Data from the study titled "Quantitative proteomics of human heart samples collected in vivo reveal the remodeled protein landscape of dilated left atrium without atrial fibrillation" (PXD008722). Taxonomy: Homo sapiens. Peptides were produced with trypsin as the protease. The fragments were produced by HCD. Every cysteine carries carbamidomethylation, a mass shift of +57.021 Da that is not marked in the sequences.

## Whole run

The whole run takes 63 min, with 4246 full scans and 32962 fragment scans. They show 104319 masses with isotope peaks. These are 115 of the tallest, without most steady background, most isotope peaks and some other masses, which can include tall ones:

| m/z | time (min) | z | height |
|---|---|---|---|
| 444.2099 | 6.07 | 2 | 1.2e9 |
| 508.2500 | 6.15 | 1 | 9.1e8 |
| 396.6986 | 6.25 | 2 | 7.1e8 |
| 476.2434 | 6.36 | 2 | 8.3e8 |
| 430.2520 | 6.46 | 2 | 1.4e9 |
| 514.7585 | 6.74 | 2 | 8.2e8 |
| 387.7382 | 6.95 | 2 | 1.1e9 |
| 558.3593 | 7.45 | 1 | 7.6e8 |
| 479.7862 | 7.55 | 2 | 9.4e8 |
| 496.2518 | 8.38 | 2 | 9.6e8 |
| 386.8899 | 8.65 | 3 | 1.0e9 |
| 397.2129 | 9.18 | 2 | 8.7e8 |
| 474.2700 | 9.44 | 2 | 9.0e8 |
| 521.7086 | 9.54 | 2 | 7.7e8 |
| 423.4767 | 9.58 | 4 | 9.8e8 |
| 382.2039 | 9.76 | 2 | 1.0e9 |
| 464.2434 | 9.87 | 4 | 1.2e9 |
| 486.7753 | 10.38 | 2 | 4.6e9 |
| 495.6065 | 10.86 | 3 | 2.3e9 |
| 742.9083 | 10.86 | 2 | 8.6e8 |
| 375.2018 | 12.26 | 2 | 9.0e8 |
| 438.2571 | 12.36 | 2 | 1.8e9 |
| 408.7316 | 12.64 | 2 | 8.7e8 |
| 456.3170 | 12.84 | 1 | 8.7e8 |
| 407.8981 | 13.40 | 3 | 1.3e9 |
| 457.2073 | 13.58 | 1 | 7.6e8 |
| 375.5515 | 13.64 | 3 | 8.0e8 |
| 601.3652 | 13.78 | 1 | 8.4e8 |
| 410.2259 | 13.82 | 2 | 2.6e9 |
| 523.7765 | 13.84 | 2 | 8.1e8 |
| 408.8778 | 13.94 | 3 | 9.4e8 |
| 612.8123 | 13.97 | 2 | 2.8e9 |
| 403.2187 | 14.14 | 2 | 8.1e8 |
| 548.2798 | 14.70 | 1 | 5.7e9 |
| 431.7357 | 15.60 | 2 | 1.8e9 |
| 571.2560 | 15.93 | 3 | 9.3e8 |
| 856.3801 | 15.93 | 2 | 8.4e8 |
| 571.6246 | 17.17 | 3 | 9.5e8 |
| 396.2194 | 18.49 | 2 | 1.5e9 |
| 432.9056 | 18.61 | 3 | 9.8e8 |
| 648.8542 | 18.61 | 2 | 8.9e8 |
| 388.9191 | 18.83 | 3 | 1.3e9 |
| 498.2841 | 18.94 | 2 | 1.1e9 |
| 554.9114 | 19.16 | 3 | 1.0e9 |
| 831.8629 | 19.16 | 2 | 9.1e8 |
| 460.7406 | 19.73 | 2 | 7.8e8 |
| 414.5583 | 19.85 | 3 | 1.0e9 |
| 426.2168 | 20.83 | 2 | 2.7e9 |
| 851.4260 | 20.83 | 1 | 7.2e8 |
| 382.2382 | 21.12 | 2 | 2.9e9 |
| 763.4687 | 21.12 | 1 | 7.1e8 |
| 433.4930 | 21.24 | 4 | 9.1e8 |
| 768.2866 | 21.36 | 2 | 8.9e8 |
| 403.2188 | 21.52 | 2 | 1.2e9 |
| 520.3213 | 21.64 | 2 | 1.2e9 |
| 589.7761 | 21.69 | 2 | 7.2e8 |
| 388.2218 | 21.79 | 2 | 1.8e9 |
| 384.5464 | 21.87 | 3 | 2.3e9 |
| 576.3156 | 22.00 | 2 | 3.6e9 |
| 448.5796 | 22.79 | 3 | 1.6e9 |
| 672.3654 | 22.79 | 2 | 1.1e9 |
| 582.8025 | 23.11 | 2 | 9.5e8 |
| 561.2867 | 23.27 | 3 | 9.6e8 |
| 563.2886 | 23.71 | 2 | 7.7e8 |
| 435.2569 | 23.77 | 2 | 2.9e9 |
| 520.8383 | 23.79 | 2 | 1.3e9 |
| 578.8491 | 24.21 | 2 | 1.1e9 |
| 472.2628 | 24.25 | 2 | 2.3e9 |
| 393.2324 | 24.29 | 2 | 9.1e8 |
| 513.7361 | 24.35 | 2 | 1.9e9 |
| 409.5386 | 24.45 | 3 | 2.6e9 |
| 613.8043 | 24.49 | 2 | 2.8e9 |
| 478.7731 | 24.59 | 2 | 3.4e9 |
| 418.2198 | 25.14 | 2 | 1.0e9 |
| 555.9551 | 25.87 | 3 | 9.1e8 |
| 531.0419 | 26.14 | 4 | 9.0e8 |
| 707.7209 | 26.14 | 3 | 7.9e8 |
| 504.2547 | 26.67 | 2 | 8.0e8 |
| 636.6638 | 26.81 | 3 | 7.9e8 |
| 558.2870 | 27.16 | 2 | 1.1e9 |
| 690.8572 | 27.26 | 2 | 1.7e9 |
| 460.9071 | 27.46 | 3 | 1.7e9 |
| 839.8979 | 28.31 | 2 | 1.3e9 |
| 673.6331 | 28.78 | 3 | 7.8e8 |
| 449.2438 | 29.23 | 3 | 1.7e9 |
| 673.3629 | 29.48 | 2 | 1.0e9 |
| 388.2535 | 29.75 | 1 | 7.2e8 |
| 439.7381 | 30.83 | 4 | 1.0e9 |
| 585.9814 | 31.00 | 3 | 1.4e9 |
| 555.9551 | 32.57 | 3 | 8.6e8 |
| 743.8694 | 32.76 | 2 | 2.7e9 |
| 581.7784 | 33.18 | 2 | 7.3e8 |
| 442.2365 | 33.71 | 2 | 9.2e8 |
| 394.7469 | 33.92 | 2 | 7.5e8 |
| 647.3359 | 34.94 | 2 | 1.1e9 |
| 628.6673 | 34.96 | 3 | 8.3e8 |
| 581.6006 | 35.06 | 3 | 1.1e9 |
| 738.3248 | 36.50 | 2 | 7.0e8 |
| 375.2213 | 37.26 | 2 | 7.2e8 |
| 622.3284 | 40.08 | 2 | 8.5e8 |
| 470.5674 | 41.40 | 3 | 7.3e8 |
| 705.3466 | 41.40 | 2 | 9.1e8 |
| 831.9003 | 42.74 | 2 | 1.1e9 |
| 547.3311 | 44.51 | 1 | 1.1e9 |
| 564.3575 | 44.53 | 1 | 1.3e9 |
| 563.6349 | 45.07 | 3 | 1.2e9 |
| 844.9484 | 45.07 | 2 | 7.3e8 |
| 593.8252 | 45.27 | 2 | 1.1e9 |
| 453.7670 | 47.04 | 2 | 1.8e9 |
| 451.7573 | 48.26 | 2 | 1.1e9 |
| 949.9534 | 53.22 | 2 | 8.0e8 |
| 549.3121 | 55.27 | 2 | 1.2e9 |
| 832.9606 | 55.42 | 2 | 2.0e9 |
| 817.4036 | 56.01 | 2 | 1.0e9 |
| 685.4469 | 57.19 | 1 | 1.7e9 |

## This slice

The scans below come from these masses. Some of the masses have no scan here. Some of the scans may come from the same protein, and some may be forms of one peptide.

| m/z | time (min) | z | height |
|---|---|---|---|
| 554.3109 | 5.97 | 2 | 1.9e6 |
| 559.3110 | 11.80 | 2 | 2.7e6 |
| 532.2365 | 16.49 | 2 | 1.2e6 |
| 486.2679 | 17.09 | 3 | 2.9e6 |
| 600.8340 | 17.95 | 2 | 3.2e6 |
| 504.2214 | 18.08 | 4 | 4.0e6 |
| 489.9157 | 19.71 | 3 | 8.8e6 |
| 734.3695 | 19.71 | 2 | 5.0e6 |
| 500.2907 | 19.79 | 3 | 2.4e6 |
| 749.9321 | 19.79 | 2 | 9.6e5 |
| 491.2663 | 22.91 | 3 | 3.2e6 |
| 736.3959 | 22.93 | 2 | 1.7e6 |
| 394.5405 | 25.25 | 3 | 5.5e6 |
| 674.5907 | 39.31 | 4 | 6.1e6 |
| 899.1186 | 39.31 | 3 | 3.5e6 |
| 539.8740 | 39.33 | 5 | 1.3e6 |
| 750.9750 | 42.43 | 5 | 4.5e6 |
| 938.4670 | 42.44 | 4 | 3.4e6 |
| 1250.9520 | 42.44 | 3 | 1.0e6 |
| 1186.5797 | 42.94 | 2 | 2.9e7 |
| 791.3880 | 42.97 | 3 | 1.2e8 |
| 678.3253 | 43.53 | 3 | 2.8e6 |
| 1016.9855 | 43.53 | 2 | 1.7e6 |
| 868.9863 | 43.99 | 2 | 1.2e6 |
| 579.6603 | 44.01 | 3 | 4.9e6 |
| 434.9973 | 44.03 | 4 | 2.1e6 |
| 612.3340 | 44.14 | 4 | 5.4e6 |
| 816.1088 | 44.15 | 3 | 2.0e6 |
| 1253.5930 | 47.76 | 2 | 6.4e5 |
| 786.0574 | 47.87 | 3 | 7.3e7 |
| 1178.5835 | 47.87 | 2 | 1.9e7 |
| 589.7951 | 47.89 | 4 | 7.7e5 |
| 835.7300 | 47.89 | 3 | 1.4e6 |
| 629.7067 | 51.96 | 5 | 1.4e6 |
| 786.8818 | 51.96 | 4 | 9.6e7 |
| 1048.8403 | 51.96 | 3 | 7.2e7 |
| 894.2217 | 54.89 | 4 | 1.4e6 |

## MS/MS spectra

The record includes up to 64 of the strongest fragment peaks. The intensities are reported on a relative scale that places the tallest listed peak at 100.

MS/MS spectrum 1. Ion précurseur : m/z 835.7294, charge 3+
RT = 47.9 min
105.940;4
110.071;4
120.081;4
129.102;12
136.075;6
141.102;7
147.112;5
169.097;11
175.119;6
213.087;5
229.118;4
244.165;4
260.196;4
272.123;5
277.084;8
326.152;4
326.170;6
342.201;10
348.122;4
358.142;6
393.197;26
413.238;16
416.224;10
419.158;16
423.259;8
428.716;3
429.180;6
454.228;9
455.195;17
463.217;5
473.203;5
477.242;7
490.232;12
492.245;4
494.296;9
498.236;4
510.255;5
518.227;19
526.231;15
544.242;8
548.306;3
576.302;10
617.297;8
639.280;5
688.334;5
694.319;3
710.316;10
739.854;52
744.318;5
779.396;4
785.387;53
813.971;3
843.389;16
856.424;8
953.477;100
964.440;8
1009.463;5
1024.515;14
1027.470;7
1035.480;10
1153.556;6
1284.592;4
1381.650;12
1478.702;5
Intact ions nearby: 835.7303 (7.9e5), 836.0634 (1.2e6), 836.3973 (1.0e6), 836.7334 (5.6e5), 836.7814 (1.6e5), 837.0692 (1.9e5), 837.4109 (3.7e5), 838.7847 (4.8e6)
Shortlist: {"AAEM(ox)VPDLPSPPMEAPAPASNPSGR": "99%"}
Protein: TOM1-like protein 2 (TOM1L2, Q6ZVM7)
Assigned peaks: 175.119: y1, 416.224: y4, 617.297: y6, 688.334: y7, 785.387: y8, 393.197: y8²⁺, 856.424: y9, 428.716: y9²⁺, 953.477: y10, 477.242: y10²⁺, 1024.515: y11, 1153.556: y12, 1284.592: y13, 1381.650: y14, 1478.702: y15, 739.854: y15²⁺, 272.123: b3, 419.158: b4, 518.227: b5, 843.389: b8, 1027.470: b10, 454.228: b5-CH4SO, 779.396: b8-CH4SO, 1009.463: b10-H2O, 490.232: a5, 141.102: AP-CO internal, 169.097: AP internal, 213.087: PD internal, 229.118: DL internal, 277.084: EM(ox) internal, 326.152: PPM internal, 326.170: PDL internal, 348.122: AEM(ox) internal, 358.142: PME internal, 429.180: PMEA internal, 455.195: PPME internal, 473.203: EM(ox)VP internal, 510.255: PDLPS internal, 526.231: PPMEA internal, 639.280: PSPPME internal

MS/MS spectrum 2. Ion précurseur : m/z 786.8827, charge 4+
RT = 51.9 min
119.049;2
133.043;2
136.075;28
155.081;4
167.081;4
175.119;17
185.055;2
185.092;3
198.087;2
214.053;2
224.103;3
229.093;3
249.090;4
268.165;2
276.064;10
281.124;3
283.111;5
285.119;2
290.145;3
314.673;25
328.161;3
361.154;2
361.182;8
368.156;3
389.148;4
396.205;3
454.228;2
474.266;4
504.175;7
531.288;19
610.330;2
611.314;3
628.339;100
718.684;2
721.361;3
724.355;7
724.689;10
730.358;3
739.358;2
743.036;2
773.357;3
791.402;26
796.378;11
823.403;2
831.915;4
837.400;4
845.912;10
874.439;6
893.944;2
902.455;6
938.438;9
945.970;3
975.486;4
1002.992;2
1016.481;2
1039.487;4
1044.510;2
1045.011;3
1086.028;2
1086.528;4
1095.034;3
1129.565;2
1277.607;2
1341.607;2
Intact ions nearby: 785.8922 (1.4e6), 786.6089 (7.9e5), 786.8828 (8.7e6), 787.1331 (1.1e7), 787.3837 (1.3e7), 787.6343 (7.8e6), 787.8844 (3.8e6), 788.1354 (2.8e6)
Shortlist: {"CDIDIRKDLYANNVLSGGTTM(ox)YPGIADR": "99%"}
Protein: Actin, alpha cardiac muscle 1 (ACTC1, P68032) (or a close relative)
Assigned peaks: 175.119: y1, 290.145: y2, 361.182: y3, 474.266: y4, 531.288: y5, 628.339: y6, 314.673: y6²⁺, 791.402: y7, 396.205: y7²⁺, 938.438: y8, 1039.487: y9, 1341.607: y13, 276.064: b2, 389.148: b3, 504.175: b4, 773.357: b6, 1016.481: b8, 1129.565: b9, 739.358: b12²⁺, 796.378: b13²⁺, 845.912: b14²⁺, 902.455: b15²⁺, 945.970: b16²⁺, 1002.992: b18²⁺, 610.330: y6-H2O, 611.314: y6-NH3, 874.439: y8-CH4SO, 975.486: y9-CH4SO, 1277.607: y13-CH4SO, 730.358: b12-H2O²⁺, 837.400: b14-NH3²⁺, 893.944: b15-NH3²⁺, 1044.510: b19-H2O²⁺, 1045.011: b19-NH3²⁺, 1095.034: b20-H2O²⁺, 133.043: a1, 361.154: a3, 155.081: PG internal, 229.093: NN internal, 249.090: TM(ox) internal, 268.165: PGI internal, 328.161: NNV internal, 454.228: PGIAD internal, 136.075: Y immonium

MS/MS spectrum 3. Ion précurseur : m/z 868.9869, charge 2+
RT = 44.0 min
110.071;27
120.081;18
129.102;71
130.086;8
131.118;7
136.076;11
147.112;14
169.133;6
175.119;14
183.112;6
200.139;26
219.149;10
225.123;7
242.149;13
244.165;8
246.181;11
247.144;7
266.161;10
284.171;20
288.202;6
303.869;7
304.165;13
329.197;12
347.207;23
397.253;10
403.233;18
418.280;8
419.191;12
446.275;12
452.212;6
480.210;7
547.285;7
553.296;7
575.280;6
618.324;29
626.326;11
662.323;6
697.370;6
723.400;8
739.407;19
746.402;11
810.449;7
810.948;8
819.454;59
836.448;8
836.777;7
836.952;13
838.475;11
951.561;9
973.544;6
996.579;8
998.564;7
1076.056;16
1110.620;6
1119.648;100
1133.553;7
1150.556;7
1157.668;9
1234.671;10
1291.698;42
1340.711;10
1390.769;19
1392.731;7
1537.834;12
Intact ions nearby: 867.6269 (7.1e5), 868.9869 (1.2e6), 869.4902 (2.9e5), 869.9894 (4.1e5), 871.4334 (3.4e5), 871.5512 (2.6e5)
Shortlist: {"AKFVGDPALVLNDIHK": "99%"}
Protein: Dystroglycan 1 (DAG1, Q14118)
Assigned peaks: 147.112: y1, 284.171: y2, 397.253: y3, 626.326: y5, 739.407: y6, 838.475: y7, 951.561: y8, 1119.648: y10, 1234.671: y11, 1291.698: y12, 1390.769: y13, 1537.834: y14, 200.139: b2, 347.207: b3, 446.275: b4, 618.324: b6, 998.564: b10, 1340.711: b13, 129.102: y1-H2O, 130.086: y1-NH3, 266.161: y2-H2O, 183.112: b2-NH3, 329.197: b3-H2O, 697.370: b7-H2O, 418.280: a4, 219.149: FV-CO internal, 247.144: FV internal, 304.165: FVG internal, 419.191: FVGD internal, 110.071: H immonium, 120.081: F immonium

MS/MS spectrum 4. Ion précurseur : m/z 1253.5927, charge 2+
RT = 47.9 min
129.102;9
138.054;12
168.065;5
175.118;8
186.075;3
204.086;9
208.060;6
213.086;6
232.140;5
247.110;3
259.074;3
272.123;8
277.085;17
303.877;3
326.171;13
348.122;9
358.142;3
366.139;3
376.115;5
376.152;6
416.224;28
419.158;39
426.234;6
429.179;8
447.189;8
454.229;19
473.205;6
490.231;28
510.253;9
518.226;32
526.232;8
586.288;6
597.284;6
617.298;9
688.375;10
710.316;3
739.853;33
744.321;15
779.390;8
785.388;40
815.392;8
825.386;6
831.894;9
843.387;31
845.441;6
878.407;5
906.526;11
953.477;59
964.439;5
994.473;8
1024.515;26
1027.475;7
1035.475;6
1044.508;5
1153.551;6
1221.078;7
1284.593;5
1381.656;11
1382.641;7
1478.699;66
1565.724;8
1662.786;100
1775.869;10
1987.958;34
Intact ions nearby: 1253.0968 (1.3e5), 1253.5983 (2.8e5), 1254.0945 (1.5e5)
Shortlist: {"AAEM(ox)VPDLPSPPMEAPAPASNPSGR picked at isotope +1": "99%"}
Protein: TOM1-like protein 2 (TOM1L2, Q6ZVM7)
Assigned peaks: 175.118: y1, 232.140: y2, 416.224: y4, 617.298: y6, 785.388: y8, 953.477: y10, 1024.515: y11, 1153.551: y12, 1284.593: y13, 1381.656: y14, 1478.699: y15, 739.853: y15²⁺, 1565.724: y16, 1662.786: y17, 831.894: y17²⁺, 1775.869: y18, 1987.958: y20, 994.473: y20²⁺, 272.123: b3, 419.158: b4, 518.226: b5, 843.387: b8, 1027.475: b10, 454.229: b5-CH4SO, 779.390: b8-CH4SO, 825.386: b8-H2O, 490.231: a5, 815.392: a8, 213.086: PD internal, 247.110: M(ox)V internal, 259.074: EM(ox)-H2O internal, 277.085: EM(ox) internal, 326.171: PDL internal, 348.122: AEM(ox) internal, 358.142: PME internal, 376.152: EM(ox)V internal, 429.179: PMEA internal, 447.189: AEM(ox)V internal, 473.205: EM(ox)VP internal, 510.253: PDLPS internal, 526.232: PPMEA internal

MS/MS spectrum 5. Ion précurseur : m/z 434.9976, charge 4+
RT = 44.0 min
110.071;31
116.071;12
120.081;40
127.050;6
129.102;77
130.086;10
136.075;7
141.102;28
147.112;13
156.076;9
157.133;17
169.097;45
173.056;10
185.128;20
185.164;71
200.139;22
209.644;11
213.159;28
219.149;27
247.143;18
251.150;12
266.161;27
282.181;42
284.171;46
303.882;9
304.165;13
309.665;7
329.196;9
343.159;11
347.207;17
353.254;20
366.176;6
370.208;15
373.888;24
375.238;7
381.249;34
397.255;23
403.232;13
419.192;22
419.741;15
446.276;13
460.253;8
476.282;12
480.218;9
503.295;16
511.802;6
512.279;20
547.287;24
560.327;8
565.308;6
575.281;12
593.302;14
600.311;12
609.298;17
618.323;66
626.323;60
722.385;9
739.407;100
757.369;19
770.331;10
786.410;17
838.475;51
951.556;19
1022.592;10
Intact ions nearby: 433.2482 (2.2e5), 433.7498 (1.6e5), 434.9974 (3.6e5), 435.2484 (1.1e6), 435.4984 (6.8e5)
Same neutral mass as scan 3, at another charge and at about the same time. Shared peaks include that scan's b6, y1, y2, y3, y5, y6, y7 and y8.
Shortlist: {"AKFVGDPALVLNDIHK": "99%"}
Protein: Dystroglycan 1 (DAG1, Q14118)
Assigned peaks: 147.112: y1, 284.171: y2, 397.255: y3, 512.279: y4, 626.323: y5, 739.407: y6, 370.208: y6²⁺, 247.143: y6³⁺, 838.475: y7, 419.741: y7²⁺, 951.556: y8, 476.282: y8²⁺, 1022.592: y9, 511.802: y9²⁺, 560.327: y10²⁺, 373.888: y10³⁺, 200.139: b2, 347.207: b3, 446.276: b4, 503.295: b5, 618.323: b6, 309.665: b6²⁺, 786.410: b8, 129.102: y1-H2O, 130.086: y1-NH3, 266.161: y2-H2O, 609.298: y5-NH3, 722.385: y6-NH3, 329.196: b3-H2O, 600.311: b6-H2O, 141.102: PA-CO internal, 157.133: AL-CO internal, 169.097: PA internal, 173.056: GD internal, 185.128: AL internal, 185.164: LV-CO internal, 213.159: LV internal, 251.150: IH internal, 282.181: PAL internal, 304.165: FVG internal, 343.159: LND internal, 366.176: DIH internal, 375.238: KFV internal, 381.249: PALV internal, 419.192: FVGD internal, 480.218: NDIH internal, 110.071: H immonium, 120.081: F immonium

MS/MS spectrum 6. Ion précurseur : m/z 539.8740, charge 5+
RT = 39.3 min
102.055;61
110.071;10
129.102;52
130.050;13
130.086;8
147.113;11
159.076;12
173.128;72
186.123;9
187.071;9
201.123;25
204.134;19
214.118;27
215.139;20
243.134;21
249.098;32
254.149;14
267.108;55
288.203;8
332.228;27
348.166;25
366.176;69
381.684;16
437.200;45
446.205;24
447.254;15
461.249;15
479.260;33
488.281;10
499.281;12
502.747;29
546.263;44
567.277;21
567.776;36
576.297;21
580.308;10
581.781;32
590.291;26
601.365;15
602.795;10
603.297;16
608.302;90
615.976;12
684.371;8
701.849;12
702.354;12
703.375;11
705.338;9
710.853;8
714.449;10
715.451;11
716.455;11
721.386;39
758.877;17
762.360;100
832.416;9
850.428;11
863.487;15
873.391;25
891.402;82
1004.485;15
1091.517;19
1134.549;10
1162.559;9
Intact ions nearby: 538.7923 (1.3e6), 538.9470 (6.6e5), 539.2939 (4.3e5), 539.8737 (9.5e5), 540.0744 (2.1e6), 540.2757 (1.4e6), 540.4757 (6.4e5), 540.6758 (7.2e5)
Shortlist: {"EHVLELENSKGPSLASLEGEEDKGK": "99%"}
Protein: A-kinase anchor protein 1, mitochondrial (AKAP1, Q92667)
Assigned peaks: 147.113: y1, 204.134: y2, 332.228: y3, 447.254: y4, 576.297: y5, 705.338: y6, 762.360: y7, 381.684: y7²⁺, 891.402: y8, 446.205: y8²⁺, 1004.485: y9, 502.747: y9²⁺, 1091.517: y10, 546.263: y10²⁺, 1162.559: y11, 581.781: y11²⁺, 758.877: y15²⁺, 615.976: y18³⁺, 267.108: b2, 366.176: b3, 479.260: b4, 608.302: b5, 721.386: b6, 850.428: b7, 710.853: b13²⁺, 129.102: y1-H2O, 130.086: y1-NH3, 186.123: y2-H2O, 873.391: y8-H2O, 437.200: y8-H2O²⁺, 249.098: b2-H2O, 348.166: b3-H2O, 461.249: b4-H2O, 590.291: b5-H2O, 703.375: b6-H2O, 832.416: b7-H2O, 701.849: b13-H2O²⁺, 102.055: a1, 580.308: a5, 159.076: AS internal, 173.128: SL-CO internal, 187.071: EG internal, 201.123: SL internal, 215.139: LE-CO internal, 243.134: LE internal, 110.071: H immonium, 702.354: b13-H2O²⁺ iso1

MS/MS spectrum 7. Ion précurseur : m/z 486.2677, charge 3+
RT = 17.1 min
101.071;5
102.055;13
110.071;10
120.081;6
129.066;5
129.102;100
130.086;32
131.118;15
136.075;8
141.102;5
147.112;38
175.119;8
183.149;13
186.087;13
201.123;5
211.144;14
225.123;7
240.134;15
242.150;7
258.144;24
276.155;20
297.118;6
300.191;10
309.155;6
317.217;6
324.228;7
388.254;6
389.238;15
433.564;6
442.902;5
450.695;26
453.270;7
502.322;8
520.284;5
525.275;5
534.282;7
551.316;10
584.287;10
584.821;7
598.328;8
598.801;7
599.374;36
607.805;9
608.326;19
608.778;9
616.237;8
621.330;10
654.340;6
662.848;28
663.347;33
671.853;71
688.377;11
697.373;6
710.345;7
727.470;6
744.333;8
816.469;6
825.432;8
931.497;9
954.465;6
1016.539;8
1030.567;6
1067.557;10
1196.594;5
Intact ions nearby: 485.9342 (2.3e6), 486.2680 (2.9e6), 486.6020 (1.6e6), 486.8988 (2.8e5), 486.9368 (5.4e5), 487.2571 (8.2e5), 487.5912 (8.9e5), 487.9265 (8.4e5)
Shortlist: {"LQGQVDKHYAGLK": "99%"}
Protein: Spectrin beta chain, erythrocytic (SPTB, P11277)
Assigned peaks: 147.112: y1, 317.217: y3, 388.254: y4, 551.316: y5, 688.377: y6, 816.469: y7, 931.497: y8, 1030.567: y9, 608.326: y11²⁺, 242.150: b2, 129.102: y1-H2O, 130.086: y1-NH3, 300.191: y3-NH3, 663.347: y12-H2O²⁺, 225.123: b2-NH3, 101.071: Q immonium, 110.071: H immonium, 136.075: Y immonium

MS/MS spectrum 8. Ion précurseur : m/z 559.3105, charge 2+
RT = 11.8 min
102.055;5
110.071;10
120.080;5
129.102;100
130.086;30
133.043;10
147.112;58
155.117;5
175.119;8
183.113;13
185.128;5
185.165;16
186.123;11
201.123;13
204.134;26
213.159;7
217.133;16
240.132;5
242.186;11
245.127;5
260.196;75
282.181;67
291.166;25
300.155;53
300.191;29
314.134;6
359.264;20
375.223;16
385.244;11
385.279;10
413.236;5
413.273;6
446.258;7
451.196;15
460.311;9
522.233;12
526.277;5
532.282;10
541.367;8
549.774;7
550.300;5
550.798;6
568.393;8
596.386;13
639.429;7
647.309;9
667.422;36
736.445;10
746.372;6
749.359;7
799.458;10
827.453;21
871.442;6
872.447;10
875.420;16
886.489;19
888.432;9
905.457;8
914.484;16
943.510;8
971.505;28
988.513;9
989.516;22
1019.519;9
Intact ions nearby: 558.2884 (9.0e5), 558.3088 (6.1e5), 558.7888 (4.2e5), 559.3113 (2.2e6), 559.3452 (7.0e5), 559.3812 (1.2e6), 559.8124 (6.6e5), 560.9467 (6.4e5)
Shortlist: {"VIRNIACSGK": "99%"}
Protein: Glycogen phosphorylase, brain form (PYGB, P11216)
Assigned peaks: 147.112: y1, 204.134: y2, 291.166: y3, 451.196: y4, 522.233: y5, 749.359: y7, 905.457: y8, 213.159: b2, 596.386: b5, 667.422: b6, 827.453: b7, 914.484: b8, 971.505: b9, 129.102: y1-H2O, 130.086: y1-NH3, 186.123: y2-H2O, 888.432: y8-NH3, 185.165: a2, 568.393: a5, 639.429: a6, 799.458: a7, 886.489: a8, 943.510: a9, 550.300: p-H2O²⁺, 550.798: p-NH3²⁺, 133.043: C(cam) immonium

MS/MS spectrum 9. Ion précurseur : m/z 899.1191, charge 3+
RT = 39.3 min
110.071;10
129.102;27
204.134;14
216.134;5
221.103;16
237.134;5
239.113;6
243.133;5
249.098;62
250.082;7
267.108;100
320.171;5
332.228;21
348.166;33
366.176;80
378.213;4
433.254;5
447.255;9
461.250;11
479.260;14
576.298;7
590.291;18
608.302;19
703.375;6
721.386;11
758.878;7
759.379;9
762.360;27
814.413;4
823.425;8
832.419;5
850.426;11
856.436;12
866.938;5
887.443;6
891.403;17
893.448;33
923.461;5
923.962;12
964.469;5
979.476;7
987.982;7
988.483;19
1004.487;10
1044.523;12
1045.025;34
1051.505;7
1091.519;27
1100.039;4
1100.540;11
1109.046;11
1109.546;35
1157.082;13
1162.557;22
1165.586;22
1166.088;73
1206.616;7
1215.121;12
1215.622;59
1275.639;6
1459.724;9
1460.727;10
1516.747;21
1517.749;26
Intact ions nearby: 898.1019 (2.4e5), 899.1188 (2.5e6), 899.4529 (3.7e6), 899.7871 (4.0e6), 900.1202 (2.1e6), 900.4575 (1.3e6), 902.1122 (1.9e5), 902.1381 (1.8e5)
The same neutral mass as scan 6, at another charge and at about the same time. Shared peaks include that scan's y4, y5, y7, y8, y9, y10, y11 and y15²⁺.
Shortlist: {"EHVLELENSKGPSLASLEGEEDKGK": "99%"}
Protein: A-kinase anchor protein 1, mitochondrial (AKAP1, Q92667)
Assigned peaks: 204.134: y2, 332.228: y3, 447.255: y4, 576.298: y5, 762.360: y7, 891.403: y8, 1004.487: y9, 1091.519: y10, 1162.557: y11, 1275.639: y12, 1459.724: y14, 1516.747: y15, 758.878: y15²⁺, 923.461: y18²⁺, 987.982: y19²⁺, 1044.523: y20²⁺, 1109.046: y21²⁺, 1165.586: y22²⁺, 1215.121: y23²⁺, 267.108: b2, 366.176: b3, 479.260: b4, 608.302: b5, 721.386: b6, 850.426: b7, 964.469: b8, 1051.505: b9, 129.102: y1-H2O, 814.413: y16-NH3²⁺, 979.476: y19-NH3²⁺, 1100.039: y21-H2O²⁺, 1100.540: y21-NH3²⁺, 1157.082: y22-NH3²⁺, 1206.616: y23-NH3²⁺, 249.098: b2-H2O, 348.166: b3-H2O, 461.250: b4-H2O, 590.291: b5-H2O, 703.375: b6-H2O, 832.419: b7-H2O, 239.113: a2, 893.448: p-NH3³⁺, 216.134: SK internal, 237.134: HV internal, 243.133: LE internal, 110.071: H immonium, 759.379: y15²⁺ iso1, 1460.727: y14 iso1, 1517.749: y15 iso1

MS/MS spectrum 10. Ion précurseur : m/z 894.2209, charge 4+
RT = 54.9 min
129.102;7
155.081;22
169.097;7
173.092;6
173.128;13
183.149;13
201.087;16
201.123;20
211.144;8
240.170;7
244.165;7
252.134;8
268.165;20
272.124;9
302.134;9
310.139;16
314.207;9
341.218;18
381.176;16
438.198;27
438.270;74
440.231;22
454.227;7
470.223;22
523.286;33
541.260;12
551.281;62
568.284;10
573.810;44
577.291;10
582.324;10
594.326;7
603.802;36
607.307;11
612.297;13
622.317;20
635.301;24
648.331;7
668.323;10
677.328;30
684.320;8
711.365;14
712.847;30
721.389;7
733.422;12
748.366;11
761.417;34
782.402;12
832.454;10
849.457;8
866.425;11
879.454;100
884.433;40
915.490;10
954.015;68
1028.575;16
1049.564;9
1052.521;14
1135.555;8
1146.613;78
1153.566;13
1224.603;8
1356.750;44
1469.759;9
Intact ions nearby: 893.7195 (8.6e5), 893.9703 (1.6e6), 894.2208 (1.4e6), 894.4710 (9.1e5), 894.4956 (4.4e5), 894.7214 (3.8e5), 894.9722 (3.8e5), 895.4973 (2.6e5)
Shortlist: {"TVLGPDTAEPATAEAAVAPPDAGLPLPGLPAEGSPPPK picked at isotope +2": "90%"}
Protein: A-kinase anchor protein 1, mitochondrial (AKAP1, Q92667)
Assigned peaks: 244.165: y2, 341.218: y3, 438.270: y4, 582.324: y6, 711.365: y7, 782.402: y8, 879.454: y9, 440.231: y9²⁺, 1049.564: y11, 1146.613: y12, 573.810: y12²⁺, 1356.750: y14, 954.015: y20²⁺, 201.123: b2, 314.207: b3, 884.433: b9, 1052.521: b11, 1153.566: b12, 1224.603: b13, 129.102: y1-H2O, 866.425: b9-H2O, 1135.555: b12-H2O, 173.128: a2, 155.081: GP internal, 169.097: PA internal, 173.092: TA internal, 183.149: LP-CO internal, 201.087: AE internal, 211.144: LP internal, 268.165: LGP internal, 272.124: AEA internal, 302.134: TAE internal, 310.139: PPD internal, 381.176: APPD internal, 438.198: PPDAG internal, 454.227: PDAGL internal, 470.223: PATAE internal, 541.260: PATAEA internal, 551.281: PPDAGL internal

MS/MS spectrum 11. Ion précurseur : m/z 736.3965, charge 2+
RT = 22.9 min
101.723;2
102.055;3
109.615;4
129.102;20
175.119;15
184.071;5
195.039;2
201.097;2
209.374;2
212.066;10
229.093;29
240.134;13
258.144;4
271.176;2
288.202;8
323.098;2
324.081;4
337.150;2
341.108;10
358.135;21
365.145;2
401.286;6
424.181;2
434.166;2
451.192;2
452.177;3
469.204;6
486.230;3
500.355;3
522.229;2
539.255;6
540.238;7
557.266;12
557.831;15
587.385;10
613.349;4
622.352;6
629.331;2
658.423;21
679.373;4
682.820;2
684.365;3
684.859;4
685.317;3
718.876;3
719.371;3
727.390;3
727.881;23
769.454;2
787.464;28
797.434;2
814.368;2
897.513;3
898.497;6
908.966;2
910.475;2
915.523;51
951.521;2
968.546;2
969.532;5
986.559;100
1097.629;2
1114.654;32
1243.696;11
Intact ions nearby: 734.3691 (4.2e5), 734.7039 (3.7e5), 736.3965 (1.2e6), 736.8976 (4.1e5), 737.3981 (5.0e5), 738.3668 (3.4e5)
Shortlist: {"NNEKAQEASVLLR": "99%"}
Protein: Spectrin beta chain, erythrocytic (SPTB, P11277)
Assigned peaks: 175.119: y1, 288.202: y2, 401.286: y3, 500.355: y4, 587.385: y5, 658.423: y6, 787.464: y7, 915.523: y8, 986.559: y9, 1114.654: y10, 557.831: y10²⁺, 1243.696: y11, 622.352: y11²⁺, 679.373: y12²⁺, 229.093: b2, 358.135: b3, 486.230: b4, 557.266: b5, 814.368: b7, 271.176: y2-NH3, 769.454: y7-H2O, 897.513: y8-H2O, 898.497: y8-NH3, 968.546: y9-H2O, 969.532: y9-NH3, 1097.629: y10-NH3, 613.349: y11-H2O²⁺, 212.066: b2-NH3, 341.108: b3-NH3, 469.204: b4-NH3, 539.255: b5-H2O, 540.238: b5-NH3, 201.097: a2, 727.390: p-H2O²⁺, 727.881: p-NH3²⁺, 240.134: EK-H2O internal, 258.144: EK internal, 102.055: E immonium

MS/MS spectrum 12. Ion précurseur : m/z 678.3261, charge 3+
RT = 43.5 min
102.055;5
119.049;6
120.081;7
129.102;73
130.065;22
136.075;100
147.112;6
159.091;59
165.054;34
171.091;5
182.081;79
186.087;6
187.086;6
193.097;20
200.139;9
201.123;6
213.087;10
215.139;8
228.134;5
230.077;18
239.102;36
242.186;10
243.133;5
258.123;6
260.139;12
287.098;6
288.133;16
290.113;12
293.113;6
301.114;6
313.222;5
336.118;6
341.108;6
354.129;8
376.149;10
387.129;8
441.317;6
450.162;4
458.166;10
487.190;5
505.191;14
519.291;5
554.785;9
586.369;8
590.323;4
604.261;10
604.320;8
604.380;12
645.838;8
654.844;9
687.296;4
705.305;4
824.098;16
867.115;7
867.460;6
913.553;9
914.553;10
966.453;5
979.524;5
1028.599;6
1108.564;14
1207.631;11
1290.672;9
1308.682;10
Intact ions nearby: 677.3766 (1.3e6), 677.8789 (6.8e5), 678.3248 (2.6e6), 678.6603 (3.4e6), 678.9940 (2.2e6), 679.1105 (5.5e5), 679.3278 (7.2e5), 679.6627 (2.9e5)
Shortlist: {"IKAKYPDYEVTWANDGY": "99%"}
Protein: 14 kDa phosphohistidine phosphatase (PHPT1, Q9NRX4)
Assigned peaks: 182.081: y1, 239.102: y2, 354.129: y3, 242.186: b2, 313.222: b3, 441.317: b4, 604.380: b5, 979.524: b8, 1108.564: b9, 554.785: b9²⁺, 1207.631: b10, 604.320: b10²⁺, 1308.682: b11, 654.844: b11²⁺, 336.118: y3-H2O, 450.162: y4-H2O, 586.369: b5-H2O, 1290.672: b11-H2O, 645.838: b11-H2O²⁺, 186.087: AN internal, 200.139: KA internal, 201.123: VT internal, 213.087: PD internal, 230.077: ND internal, 258.123: WA internal, 260.139: TW-CO internal, 287.098: NDG internal, 288.133: TW internal, 293.113: YE internal, 301.114: AND internal, 376.149: YPD internal, 487.190: WAND internal, 505.191: PDYE internal, 604.261: PDYEV internal, 705.305: PDYEVT internal, 102.055: E immonium, 136.075: Y immonium, 159.091: W immonium

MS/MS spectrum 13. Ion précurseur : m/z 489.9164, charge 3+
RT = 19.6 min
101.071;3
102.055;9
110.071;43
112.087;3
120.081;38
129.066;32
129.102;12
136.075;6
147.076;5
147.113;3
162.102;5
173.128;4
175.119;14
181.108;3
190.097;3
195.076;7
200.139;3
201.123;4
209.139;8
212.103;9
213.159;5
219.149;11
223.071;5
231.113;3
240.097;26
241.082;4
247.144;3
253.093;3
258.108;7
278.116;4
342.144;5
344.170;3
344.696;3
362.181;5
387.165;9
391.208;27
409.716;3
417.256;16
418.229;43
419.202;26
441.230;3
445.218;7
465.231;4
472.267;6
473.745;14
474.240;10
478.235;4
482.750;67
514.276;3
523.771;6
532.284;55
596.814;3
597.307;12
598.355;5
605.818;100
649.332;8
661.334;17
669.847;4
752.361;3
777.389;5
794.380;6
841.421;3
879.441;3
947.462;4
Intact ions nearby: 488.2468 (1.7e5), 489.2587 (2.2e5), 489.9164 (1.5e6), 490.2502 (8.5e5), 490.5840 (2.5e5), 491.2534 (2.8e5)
Shortlist: {"EQFVEFRDKNR": "99%"}
Protein: Calumenin (CALU, O43852)
Assigned peaks: 175.119: y1, 417.256: y3, 532.284: y4, 344.696: y5²⁺, 418.229: y6²⁺, 482.750: y7²⁺, 605.818: y9²⁺, 669.847: y10²⁺, 258.108: b2, 514.276: y4-H2O, 409.716: y6-NH3²⁺, 947.462: y7-NH3, 473.745: y7-H2O²⁺, 474.240: y7-NH3²⁺, 523.771: y8-NH3²⁺, 596.814: y9-H2O²⁺, 597.307: y9-NH3²⁺, 661.334: y10-NH3²⁺, 240.097: b2-H2O, 241.082: b2-NH3, 387.165: b3-H2O, 102.055: a1, 219.149: FV-CO internal, 247.144: FV internal, 419.202: FRD internal, 101.071: Q immonium, 112.087: R-NH3 immonium, 120.081: F immonium

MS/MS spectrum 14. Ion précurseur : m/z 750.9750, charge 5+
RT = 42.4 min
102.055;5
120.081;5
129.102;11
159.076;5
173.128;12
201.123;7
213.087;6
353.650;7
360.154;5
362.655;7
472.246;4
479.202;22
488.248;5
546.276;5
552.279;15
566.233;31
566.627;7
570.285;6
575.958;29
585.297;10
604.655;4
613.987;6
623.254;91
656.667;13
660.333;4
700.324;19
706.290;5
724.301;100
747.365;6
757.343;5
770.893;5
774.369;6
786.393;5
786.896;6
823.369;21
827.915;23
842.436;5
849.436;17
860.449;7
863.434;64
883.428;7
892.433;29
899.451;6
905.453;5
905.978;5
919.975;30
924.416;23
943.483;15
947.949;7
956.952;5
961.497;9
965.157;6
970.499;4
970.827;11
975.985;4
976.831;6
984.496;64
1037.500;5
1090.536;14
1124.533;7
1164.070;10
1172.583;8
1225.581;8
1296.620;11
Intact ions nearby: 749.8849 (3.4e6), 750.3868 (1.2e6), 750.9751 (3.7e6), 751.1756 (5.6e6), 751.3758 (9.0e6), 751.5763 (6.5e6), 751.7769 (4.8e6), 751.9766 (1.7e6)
Shortlist: {"RIAEDDGKPRPAFSNALEPDFKATSITVTGSGSCR": "99%"}
Protein: Dystroglycan 1 (DAG1, Q14118)
Assigned peaks: 479.202: y4, 566.233: y5, 623.254: y6, 724.301: y7, 362.655: y7²⁺, 823.369: y8, 924.416: y9, 1037.500: y10, 1124.533: y11, 1225.581: y12, 1296.620: y13, 786.393: y15²⁺, 892.433: y17²⁺, 956.952: y18²⁺, 585.297: b5, 700.324: b6, 757.343: b7, 770.893: b14²⁺, 827.915: b15²⁺, 552.279: b15³⁺, 863.434: b16²⁺, 575.958: b16³⁺, 919.975: b17²⁺, 984.496: b18²⁺, 656.667: b18³⁺, 1090.536: b20²⁺, 1164.070: b21²⁺, 905.453: b25³⁺, 976.831: b27³⁺, 706.290: y7-H2O, 353.650: y7-H2O²⁺, 883.428: y17-H2O²⁺, 947.949: y18-H2O²⁺, 975.985: b18-NH3²⁺, 747.365: p-H2O⁵⁺, 159.076: TG internal, 173.128: SI-CO internal, 201.123: SI internal, 213.087: PD internal, 360.154: PDF internal, 488.248: PDFK internal, 660.333: PDFKAT internal, 102.055: E immonium, 120.081: F immonium, 786.896: y15²⁺ iso1

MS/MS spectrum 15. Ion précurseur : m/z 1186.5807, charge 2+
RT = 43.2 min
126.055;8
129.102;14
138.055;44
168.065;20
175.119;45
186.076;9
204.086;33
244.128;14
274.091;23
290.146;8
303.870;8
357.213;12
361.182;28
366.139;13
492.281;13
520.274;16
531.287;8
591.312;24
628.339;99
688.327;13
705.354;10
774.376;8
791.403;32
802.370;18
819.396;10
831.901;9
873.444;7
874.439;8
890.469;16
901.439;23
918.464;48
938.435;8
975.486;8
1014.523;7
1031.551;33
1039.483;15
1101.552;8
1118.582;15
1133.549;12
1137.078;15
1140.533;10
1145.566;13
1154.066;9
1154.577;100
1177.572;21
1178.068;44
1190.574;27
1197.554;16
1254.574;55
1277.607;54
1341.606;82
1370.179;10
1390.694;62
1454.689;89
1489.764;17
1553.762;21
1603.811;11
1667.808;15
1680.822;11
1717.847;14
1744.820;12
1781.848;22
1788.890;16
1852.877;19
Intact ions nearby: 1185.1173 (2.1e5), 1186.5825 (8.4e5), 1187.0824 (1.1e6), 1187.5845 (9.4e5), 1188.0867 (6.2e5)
Relative to scan 2, the neutral mass is about 772.35 Da lighter. Shared peaks include that scan's y2, y3, y5, y6, y7, y8, y9 and y13. Shifted by that mass: that scan's b8 to 244.128 (b2 here), b9 to 357.213 (b3 here).
Shortlist: {"KDLYANNVLSGGTTM(ox)YPGIADR": "99%"}
Protein: Actin, alpha cardiac muscle 1 (ACTC1, P68032) (or a close relative)
Assigned peaks: 175.119: y1, 290.146: y2, 361.182: y3, 531.287: y5, 628.339: y6, 791.403: y7, 938.435: y8, 1039.483: y9, 1140.533: y10, 1197.554: y11, 1254.574: y12, 1341.606: y13, 1454.689: y14, 1553.762: y15, 1667.808: y16, 1781.848: y17, 1852.877: y18, 244.128: b2, 357.213: b3, 520.274: b4, 591.312: b5, 705.354: b6, 819.396: b7, 918.464: b8, 1031.551: b9, 1118.582: b10, 1744.820: b16, 774.376: y7-NH3, 874.439: y8-CH4SO, 975.486: y9-CH4SO, 1133.549: y11-CH4SO, 1190.574: y12-CH4SO, 1277.607: y13-CH4SO, 1390.694: y14-CH4SO, 1489.764: y15-CH4SO, 1603.811: y16-CH4SO, 1717.847: y17-CH4SO, 1788.890: y18-CH4SO, 688.327: b6-NH3, 802.370: b7-NH3, 901.439: b8-NH3, 1014.523: b9-NH3, 1101.552: b10-NH3, 1680.822: b16-CH4SO, 492.281: a4, 890.469: a8, 1154.577: p-CH4SO²⁺, 1177.572: p-H2O²⁺, 1178.068: p-NH3²⁺

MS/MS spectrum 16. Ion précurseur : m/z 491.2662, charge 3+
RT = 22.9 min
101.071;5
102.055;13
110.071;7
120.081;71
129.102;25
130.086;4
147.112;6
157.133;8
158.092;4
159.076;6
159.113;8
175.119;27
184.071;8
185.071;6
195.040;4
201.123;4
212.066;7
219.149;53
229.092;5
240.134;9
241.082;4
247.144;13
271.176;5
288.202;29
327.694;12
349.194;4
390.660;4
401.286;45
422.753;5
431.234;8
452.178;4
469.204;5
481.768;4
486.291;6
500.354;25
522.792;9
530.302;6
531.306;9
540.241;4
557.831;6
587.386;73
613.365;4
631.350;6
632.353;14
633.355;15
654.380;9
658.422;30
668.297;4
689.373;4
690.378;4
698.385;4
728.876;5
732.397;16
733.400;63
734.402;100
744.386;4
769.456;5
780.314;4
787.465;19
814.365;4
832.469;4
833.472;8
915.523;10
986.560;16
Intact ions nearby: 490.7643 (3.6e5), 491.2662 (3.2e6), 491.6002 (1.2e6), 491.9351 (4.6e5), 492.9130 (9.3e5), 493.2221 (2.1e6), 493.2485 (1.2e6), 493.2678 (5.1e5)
The same neutral mass as scan 11, in a different charge state and at about the same time. The peaks in common include scan 11's y3, y4, y5, y6, y7, y8, y9 and y10²⁺.
Shortlist: {"NNEKAQEASVLLR": "99%"}
Protein: Spectrin beta chain, erythrocytic (SPTB, P11277)
Assigned peaks: 175.119: y1, 288.202: y2, 401.286: y3, 500.354: y4, 587.386: y5, 658.422: y6, 787.465: y7, 915.523: y8, 986.560: y9, 557.831: y10²⁺, 229.092: b2, 814.365: b7, 158.092: y1-NH3, 271.176: y2-NH3, 769.456: y7-H2O, 212.066: b2-NH3, 469.204: b4-NH3, 540.241: b5-NH3, 668.297: b6-NH3, 101.071: Q immonium, 102.055: E immonium

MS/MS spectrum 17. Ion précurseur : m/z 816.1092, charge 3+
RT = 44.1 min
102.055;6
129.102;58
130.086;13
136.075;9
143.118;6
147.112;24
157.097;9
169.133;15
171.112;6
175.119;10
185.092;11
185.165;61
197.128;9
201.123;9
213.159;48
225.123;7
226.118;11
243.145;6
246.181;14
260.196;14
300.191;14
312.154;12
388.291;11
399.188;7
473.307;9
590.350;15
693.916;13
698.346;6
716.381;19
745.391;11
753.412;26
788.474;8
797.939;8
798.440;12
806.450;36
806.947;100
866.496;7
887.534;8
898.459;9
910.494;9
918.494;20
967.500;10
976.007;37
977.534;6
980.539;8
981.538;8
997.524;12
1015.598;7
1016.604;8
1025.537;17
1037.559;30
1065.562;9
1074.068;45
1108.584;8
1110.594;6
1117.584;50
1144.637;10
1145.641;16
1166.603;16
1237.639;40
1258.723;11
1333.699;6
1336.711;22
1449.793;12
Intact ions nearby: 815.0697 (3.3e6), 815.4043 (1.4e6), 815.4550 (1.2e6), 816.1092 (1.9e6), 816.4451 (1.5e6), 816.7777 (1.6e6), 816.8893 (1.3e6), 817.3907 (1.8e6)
Shortlist: {"VLSPVDSGNKLVAEGNLYSDKIK": "99%"}
Protein: Spectrin beta chain, erythrocytic (SPTB, P11277)
Assigned peaks: 147.112: y1, 260.196: y2, 388.291: y3, 590.350: y5, 753.412: y6, 866.496: y7, 980.539: y8, 1037.559: y9, 1166.603: y10, 1237.639: y11, 1336.711: y12, 1449.793: y13, 918.494: y17²⁺, 976.007: y18²⁺, 1025.537: y19²⁺, 1074.068: y20²⁺, 716.381: y20³⁺, 1117.584: y21²⁺, 745.391: y21³⁺, 213.159: b2, 300.191: b3, 997.524: b10, 129.102: y1-H2O, 130.086: y1-NH3, 967.500: y18-NH3²⁺, 1065.562: y20-NH3²⁺, 1108.584: y21-H2O²⁺, 185.165: a2, 143.118: VA-CO internal, 157.097: SP-CO internal, 169.133: PV-CO internal, 171.112: VA internal, 185.092: SP internal, 197.128: PV internal, 201.123: LS internal, 243.145: NK internal, 312.154: PVD internal, 399.188: SPVD internal, 102.055: E immonium, 136.075: Y immonium, 981.538: y8 iso1

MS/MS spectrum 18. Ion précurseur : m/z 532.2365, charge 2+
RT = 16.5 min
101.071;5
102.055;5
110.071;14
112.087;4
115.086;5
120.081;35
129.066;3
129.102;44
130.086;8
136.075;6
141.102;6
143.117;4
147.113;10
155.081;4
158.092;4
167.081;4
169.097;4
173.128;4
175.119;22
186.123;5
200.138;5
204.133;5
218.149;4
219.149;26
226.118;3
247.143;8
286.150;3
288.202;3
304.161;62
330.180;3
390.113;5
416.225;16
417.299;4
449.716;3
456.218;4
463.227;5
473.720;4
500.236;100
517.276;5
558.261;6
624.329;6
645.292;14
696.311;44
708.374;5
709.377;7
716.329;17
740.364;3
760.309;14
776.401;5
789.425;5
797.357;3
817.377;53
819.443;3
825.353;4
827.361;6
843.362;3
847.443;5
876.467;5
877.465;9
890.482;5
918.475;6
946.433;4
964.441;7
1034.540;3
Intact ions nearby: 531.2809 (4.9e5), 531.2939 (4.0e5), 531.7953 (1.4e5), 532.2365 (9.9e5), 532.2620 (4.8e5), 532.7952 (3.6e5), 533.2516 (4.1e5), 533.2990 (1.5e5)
Shortlist: {"(pyro)-QMM(ox)VRDER": "70%", "(pyro)-QM(ox)MVRDER": "30%"}
The peaks do not settle the modification site.
Protein: Calumenin (CALU, O43852)
Assigned peaks for the first candidate: 175.119: y1, 304.161: y2, 390.113: b3, 760.309: b6, 158.092: y1-NH3, 286.150: y2-H2O, 558.261: y4-NH3, 696.311: b6-CH4SO, 825.353: b7-CH4SO, 500.236: p-CH4SO²⁺, 101.071: Q immonium, 102.055: E immonium, 112.087: R-NH3 immonium

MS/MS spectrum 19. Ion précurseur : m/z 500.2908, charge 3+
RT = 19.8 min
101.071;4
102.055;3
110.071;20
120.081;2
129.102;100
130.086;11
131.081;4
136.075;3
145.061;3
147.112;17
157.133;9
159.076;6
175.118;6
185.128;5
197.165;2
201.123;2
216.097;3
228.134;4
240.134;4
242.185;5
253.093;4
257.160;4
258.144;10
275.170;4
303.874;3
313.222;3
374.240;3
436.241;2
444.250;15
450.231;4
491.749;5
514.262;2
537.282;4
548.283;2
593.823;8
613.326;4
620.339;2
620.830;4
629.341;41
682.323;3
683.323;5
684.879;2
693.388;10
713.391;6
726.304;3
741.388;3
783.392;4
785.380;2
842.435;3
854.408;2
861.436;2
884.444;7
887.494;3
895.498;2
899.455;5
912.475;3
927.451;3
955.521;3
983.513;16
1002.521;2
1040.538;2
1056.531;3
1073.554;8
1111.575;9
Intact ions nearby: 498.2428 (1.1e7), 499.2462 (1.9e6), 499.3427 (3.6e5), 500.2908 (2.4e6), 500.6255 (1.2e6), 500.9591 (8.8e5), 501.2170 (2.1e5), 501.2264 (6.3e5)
Shortlist: {"IKALADEREVVQK": "99%"}
Protein: Spectrin beta chain, erythrocytic (SPTB, P11277)
Assigned peaks: 147.112: y1, 275.170: y2, 374.240: y3, 887.494: y7, 444.250: y7²⁺, 1002.521: y8, 1073.554: y9, 537.282: y9²⁺, 593.823: y10²⁺, 629.341: y11²⁺, 693.388: y12²⁺, 242.185: b2, 313.222: b3, 129.102: y1-H2O, 130.086: y1-NH3, 257.160: y2-H2O, 258.144: y2-NH3, 1056.531: y9-NH3, 620.339: y11-H2O²⁺, 620.830: y11-NH3²⁺, 684.879: y12-NH3²⁺, 514.262: EREV internal, 101.071: Q immonium, 102.055: E immonium

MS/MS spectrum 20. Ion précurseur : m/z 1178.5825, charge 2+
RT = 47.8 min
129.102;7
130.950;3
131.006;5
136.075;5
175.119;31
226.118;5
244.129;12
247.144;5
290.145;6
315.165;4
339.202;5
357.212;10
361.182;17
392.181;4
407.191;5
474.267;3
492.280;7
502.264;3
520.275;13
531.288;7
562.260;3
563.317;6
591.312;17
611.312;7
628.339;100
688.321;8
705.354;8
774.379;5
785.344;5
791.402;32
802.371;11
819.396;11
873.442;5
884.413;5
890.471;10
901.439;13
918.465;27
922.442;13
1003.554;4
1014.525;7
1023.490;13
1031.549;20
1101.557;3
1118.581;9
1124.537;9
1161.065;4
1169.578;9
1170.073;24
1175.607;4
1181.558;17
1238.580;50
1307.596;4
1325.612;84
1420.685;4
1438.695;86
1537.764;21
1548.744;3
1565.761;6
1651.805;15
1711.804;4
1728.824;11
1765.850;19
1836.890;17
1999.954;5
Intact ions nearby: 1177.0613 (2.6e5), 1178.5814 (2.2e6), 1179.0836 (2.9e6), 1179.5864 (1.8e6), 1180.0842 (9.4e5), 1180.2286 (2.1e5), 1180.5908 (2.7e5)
Against scan 15, this peptide measures about 16.00 Da lighter. Shared peaks include that scan's b9, b10, y1, y2, y3, y5, y6 and y7. Shifted by that mass: that scan's b16 to 1728.824, y8 to 922.442, y9 to 1023.490, y10 to 1124.537, y11 to 1181.558.
Shortlist: {"KDLYANNVLSGGTTMYPGIADR": "99%"}
Protein: Actin, alpha cardiac muscle 1 (ACTC1, P68032) (or a close relative)
Assigned peaks: 175.119: y1, 290.145: y2, 361.182: y3, 474.267: y4, 531.288: y5, 628.339: y6, 791.402: y7, 922.442: y8, 1023.490: y9, 1124.537: y10, 1181.558: y11, 1238.580: y12, 1325.612: y13, 1438.695: y14, 1537.764: y15, 1651.805: y16, 1765.850: y17, 1836.890: y18, 1999.954: y19, 244.129: b2, 357.212: b3, 520.275: b4, 591.312: b5, 705.354: b6, 819.396: b7, 918.465: b8, 1031.549: b9, 1118.581: b10, 1175.607: b11, 1565.761: b15, 1728.824: b16, 611.312: y6-NH3, 774.379: y7-NH3, 1307.596: y13-H2O, 1420.685: y14-H2O, 226.118: b2-H2O, 339.202: b3-H2O, 502.264: b4-H2O, 802.371: b7-NH3, 901.439: b8-NH3, 1014.525: b9-NH3, 1101.557: b10-NH3, 1548.744: b15-NH3, 1711.804: b16-NH3, 492.280: a4, 563.317: a5, 890.471: a8, 1003.554: a9, 1169.578: p-H2O²⁺, 1170.073: p-NH3²⁺, 315.165: LSGG internal, 392.181: DLY internal, 136.075: Y immonium

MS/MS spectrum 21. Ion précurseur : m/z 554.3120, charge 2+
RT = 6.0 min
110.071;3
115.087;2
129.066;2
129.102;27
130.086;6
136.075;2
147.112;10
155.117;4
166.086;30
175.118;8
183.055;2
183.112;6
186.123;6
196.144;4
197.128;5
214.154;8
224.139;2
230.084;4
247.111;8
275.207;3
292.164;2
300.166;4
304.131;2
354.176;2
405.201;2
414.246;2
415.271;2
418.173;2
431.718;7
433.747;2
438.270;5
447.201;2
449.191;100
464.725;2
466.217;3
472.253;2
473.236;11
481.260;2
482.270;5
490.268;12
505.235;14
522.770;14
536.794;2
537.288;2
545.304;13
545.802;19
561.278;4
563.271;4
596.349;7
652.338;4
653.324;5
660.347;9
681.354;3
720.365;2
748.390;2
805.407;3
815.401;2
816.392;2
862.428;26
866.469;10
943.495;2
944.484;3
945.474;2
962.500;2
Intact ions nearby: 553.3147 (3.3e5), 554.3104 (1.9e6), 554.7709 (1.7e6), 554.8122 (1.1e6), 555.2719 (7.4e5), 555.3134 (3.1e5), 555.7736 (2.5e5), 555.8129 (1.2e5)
Shortlist: {"QIGKQDYKK": "99%"}
Protein: Triple QxxK/R motif-containing protein (TRIQK, Q629K1)
Assigned peaks: 147.112: y1, 275.207: y2, 438.270: y3, 681.354: y5, 866.469: y7, 481.260: b8²⁺, 129.102: y1-H2O, 130.086: y1-NH3, 224.139: b2-H2O, 652.338: b6-H2O, 653.324: b6-NH3, 815.401: b7-H2O, 816.392: b7-NH3, 943.495: b8-H2O, 944.484: b8-NH3, 472.253: b8-H2O²⁺, 214.154: a2, 545.304: p-H2O²⁺, 545.802: p-NH3²⁺, 136.075: Y immonium

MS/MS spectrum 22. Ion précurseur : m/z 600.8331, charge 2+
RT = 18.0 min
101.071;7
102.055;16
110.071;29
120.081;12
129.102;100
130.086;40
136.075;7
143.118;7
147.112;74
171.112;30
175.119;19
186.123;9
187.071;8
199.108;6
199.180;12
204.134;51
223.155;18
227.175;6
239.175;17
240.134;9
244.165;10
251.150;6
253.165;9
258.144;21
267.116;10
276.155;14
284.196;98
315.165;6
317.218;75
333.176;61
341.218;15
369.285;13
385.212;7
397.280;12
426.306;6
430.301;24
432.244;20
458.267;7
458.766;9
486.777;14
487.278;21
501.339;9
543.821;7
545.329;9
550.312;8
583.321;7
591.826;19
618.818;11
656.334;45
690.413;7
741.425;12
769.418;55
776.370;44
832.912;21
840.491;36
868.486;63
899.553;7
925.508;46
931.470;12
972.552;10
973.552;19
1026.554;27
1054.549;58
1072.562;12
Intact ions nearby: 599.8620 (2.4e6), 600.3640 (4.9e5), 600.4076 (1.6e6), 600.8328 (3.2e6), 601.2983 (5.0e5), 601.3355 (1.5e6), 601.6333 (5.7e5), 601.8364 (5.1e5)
Shortlist: {"LREQQ(deam)LVGEK": "55%", "LREQ(deam)QLVGEK": "45%"}
The peaks do not settle the modification site.
Protein: Dystroglycan 1 (DAG1, Q14118)
Assigned peaks for the first candidate: 147.112: y1, 276.155: y2, 333.176: y3, 432.244: y4, 545.329: y5, 931.470: y8, 656.334: b5, 769.418: b6, 385.212: b6²⁺, 868.486: b7, 925.508: b8, 1054.549: b9, 129.102: y1-H2O, 130.086: y1-NH3, 258.144: y2-H2O, 315.165: y3-H2O, 253.165: b2-NH3, 741.425: a6, 840.491: a7, 1026.554: a9, 591.826: p-H2O²⁺, 101.071: Q immonium, 102.055: E immonium

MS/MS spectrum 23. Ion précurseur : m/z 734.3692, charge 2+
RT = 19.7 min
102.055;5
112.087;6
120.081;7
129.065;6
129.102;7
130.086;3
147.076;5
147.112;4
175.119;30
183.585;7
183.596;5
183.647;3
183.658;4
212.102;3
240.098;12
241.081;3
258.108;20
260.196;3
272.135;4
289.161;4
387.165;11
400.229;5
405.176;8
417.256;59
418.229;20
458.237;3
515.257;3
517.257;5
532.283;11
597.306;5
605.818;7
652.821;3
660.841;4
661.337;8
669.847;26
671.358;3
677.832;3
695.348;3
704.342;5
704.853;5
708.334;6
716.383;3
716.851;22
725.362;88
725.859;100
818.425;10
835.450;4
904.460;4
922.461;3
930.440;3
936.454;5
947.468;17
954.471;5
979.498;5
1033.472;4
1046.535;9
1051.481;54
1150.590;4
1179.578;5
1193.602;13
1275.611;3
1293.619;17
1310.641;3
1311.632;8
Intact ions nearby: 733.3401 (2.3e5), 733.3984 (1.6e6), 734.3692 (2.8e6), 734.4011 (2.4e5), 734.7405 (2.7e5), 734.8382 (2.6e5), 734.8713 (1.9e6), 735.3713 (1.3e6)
Same neutral mass as scan 13, at another charge and at about the same time. Shared peaks include that scan's b2, y1, y3, y4, y6²⁺, y9²⁺ and y10²⁺.
Shortlist: {"EQFVEFRDKNR": "99%"}
Protein: Calumenin (CALU, O43852)
Assigned peaks: 175.119: y1, 289.161: y2, 417.256: y3, 532.283: y4, 835.450: y6, 418.229: y6²⁺, 605.818: y9²⁺, 669.847: y10²⁺, 258.108: b2, 405.176: b3, 936.454: b7, 1051.481: b8, 1179.578: b9, 1293.619: b10, 272.135: y2-NH3, 400.229: y3-NH3, 515.257: y4-NH3, 671.358: y5-NH3, 818.425: y6-NH3, 947.468: y7-NH3, 1046.535: y8-NH3, 1193.602: y9-NH3, 597.306: y9-NH3²⁺, 660.841: y10-H2O²⁺, 661.337: y10-NH3²⁺, 240.098: b2-H2O, 241.081: b2-NH3, 387.165: b3-H2O, 1033.472: b8-H2O, 1275.611: b10-H2O, 102.055: a1, 725.362: p-H2O²⁺, 725.859: p-NH3²⁺, 112.087: R-NH3 immonium, 120.081: F immonium

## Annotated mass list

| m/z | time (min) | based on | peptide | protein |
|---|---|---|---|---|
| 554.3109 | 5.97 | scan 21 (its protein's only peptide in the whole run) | QIGKQDYKK | TRIQK (rests on one peptide) |
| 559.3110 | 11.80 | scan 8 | VIRNIACSGK | PYGB |
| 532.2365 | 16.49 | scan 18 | (pyro)-QMM(ox)VRDER (site uncertain) | CALU |
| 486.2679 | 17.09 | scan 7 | LQGQVDKHYAGLK | SPTB |
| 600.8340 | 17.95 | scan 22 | LREQQ(deam)LVGEK (site uncertain) | DAG1 |
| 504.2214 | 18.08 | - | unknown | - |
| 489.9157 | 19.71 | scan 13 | EQFVEFRDKNR | CALU |
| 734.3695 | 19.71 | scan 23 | EQFVEFRDKNR | CALU |
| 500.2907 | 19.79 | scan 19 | IKALADEREVVQK | SPTB |
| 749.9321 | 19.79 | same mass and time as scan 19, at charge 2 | IKALADEREVVQK | SPTB |
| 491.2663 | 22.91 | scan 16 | NNEKAQEASVLLR | SPTB |
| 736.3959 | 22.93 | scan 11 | NNEKAQEASVLLR | SPTB |
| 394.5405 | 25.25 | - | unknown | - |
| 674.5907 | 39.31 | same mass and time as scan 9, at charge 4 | EHVLELENSKGPSLASLEGEEDKGK | AKAP1 |
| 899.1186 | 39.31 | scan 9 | EHVLELENSKGPSLASLEGEEDKGK | AKAP1 |
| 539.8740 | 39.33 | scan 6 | EHVLELENSKGPSLASLEGEEDKGK | AKAP1 |
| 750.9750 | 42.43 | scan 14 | RIAEDDGKPRPAFSNALEPDFKATSITVTGSGSCR | DAG1 |
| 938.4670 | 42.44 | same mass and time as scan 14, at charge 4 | RIAEDDGKPRPAFSNALEPDFKATSITVTGSGSCR | DAG1 |
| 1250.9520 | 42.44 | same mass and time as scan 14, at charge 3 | RIAEDDGKPRPAFSNALEPDFKATSITVTGSGSCR | DAG1 |
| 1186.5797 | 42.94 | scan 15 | KDLYANNVLSGGTTM(ox)YPGIADR | ACTC1 (or a close relative) |
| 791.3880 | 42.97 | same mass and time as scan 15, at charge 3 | KDLYANNVLSGGTTM(ox)YPGIADR | ACTC1 (or a close relative) |
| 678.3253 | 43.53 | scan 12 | IKAKYPDYEVTWANDGY | PHPT1 |
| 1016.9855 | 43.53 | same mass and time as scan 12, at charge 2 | IKAKYPDYEVTWANDGY | PHPT1 |
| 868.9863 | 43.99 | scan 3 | AKFVGDPALVLNDIHK | DAG1 |
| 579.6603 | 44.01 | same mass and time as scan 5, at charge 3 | AKFVGDPALVLNDIHK | DAG1 |
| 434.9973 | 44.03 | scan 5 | AKFVGDPALVLNDIHK | DAG1 |
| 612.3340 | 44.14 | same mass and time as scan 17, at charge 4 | VLSPVDSGNKLVAEGNLYSDKIK | SPTB |
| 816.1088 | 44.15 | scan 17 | VLSPVDSGNKLVAEGNLYSDKIK | SPTB |
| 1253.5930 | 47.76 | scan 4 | AAEM(ox)VPDLPSPPMEAPAPASNPSGR picked at isotope +1 | TOM1L2 |
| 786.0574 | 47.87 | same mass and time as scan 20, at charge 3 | KDLYANNVLSGGTTMYPGIADR | ACTC1 (or a close relative) |
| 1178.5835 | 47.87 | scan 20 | KDLYANNVLSGGTTMYPGIADR | ACTC1 (or a close relative) |
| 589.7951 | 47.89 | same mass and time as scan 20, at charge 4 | KDLYANNVLSGGTTMYPGIADR | ACTC1 (or a close relative) |
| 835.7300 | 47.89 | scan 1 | AAEM(ox)VPDLPSPPMEAPAPASNPSGR | TOM1L2 |
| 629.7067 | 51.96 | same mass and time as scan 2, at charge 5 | CDIDIRKDLYANNVLSGGTTM(ox)YPGIADR | ACTC1 (or a close relative) |
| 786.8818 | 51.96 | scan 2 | CDIDIRKDLYANNVLSGGTTM(ox)YPGIADR | ACTC1 (or a close relative) |
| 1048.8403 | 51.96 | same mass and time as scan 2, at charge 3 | CDIDIRKDLYANNVLSGGTTM(ox)YPGIADR | ACTC1 (or a close relative) |
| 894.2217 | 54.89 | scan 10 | TVLGPDTAEPATAEAAVAPPDAGLPLPGLPAEGSPPPK picked at isotope +2 | AKAP1 |

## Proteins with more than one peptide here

- Scans 2, 15 and 20: 2 peptides of Actin, alpha cardiac muscle 1 (ACTC1, P68032). These scans cover residues 287-314 of its 377 residues. Each could also come from a close relative.
- Scans 3, 5, 14 and 22: 3 peptides of Dystroglycan 1 (DAG1, Q14118). These scans cover residues 540-549, 610-625 and 680-714 of its 895 residues.
- Scans 6, 9 and 10: 2 peptides of A-kinase anchor protein 1, mitochondrial (AKAP1, Q92667). These scans cover residues 223-247 and 396-433 of its 903 residues.
- Scans 7, 11, 16, 17 and 19: 4 peptides of Spectrin beta chain, erythrocytic (SPTB, P11277). These scans cover residues 45-57, 1224-1246, 1259-1271 and 1664-1676 of its 2137 residues.
- Scans 13, 18 and 23: 2 peptides of Calumenin (CALU, O43852). These scans cover residues 151-158 and 235-245 of its 315 residues.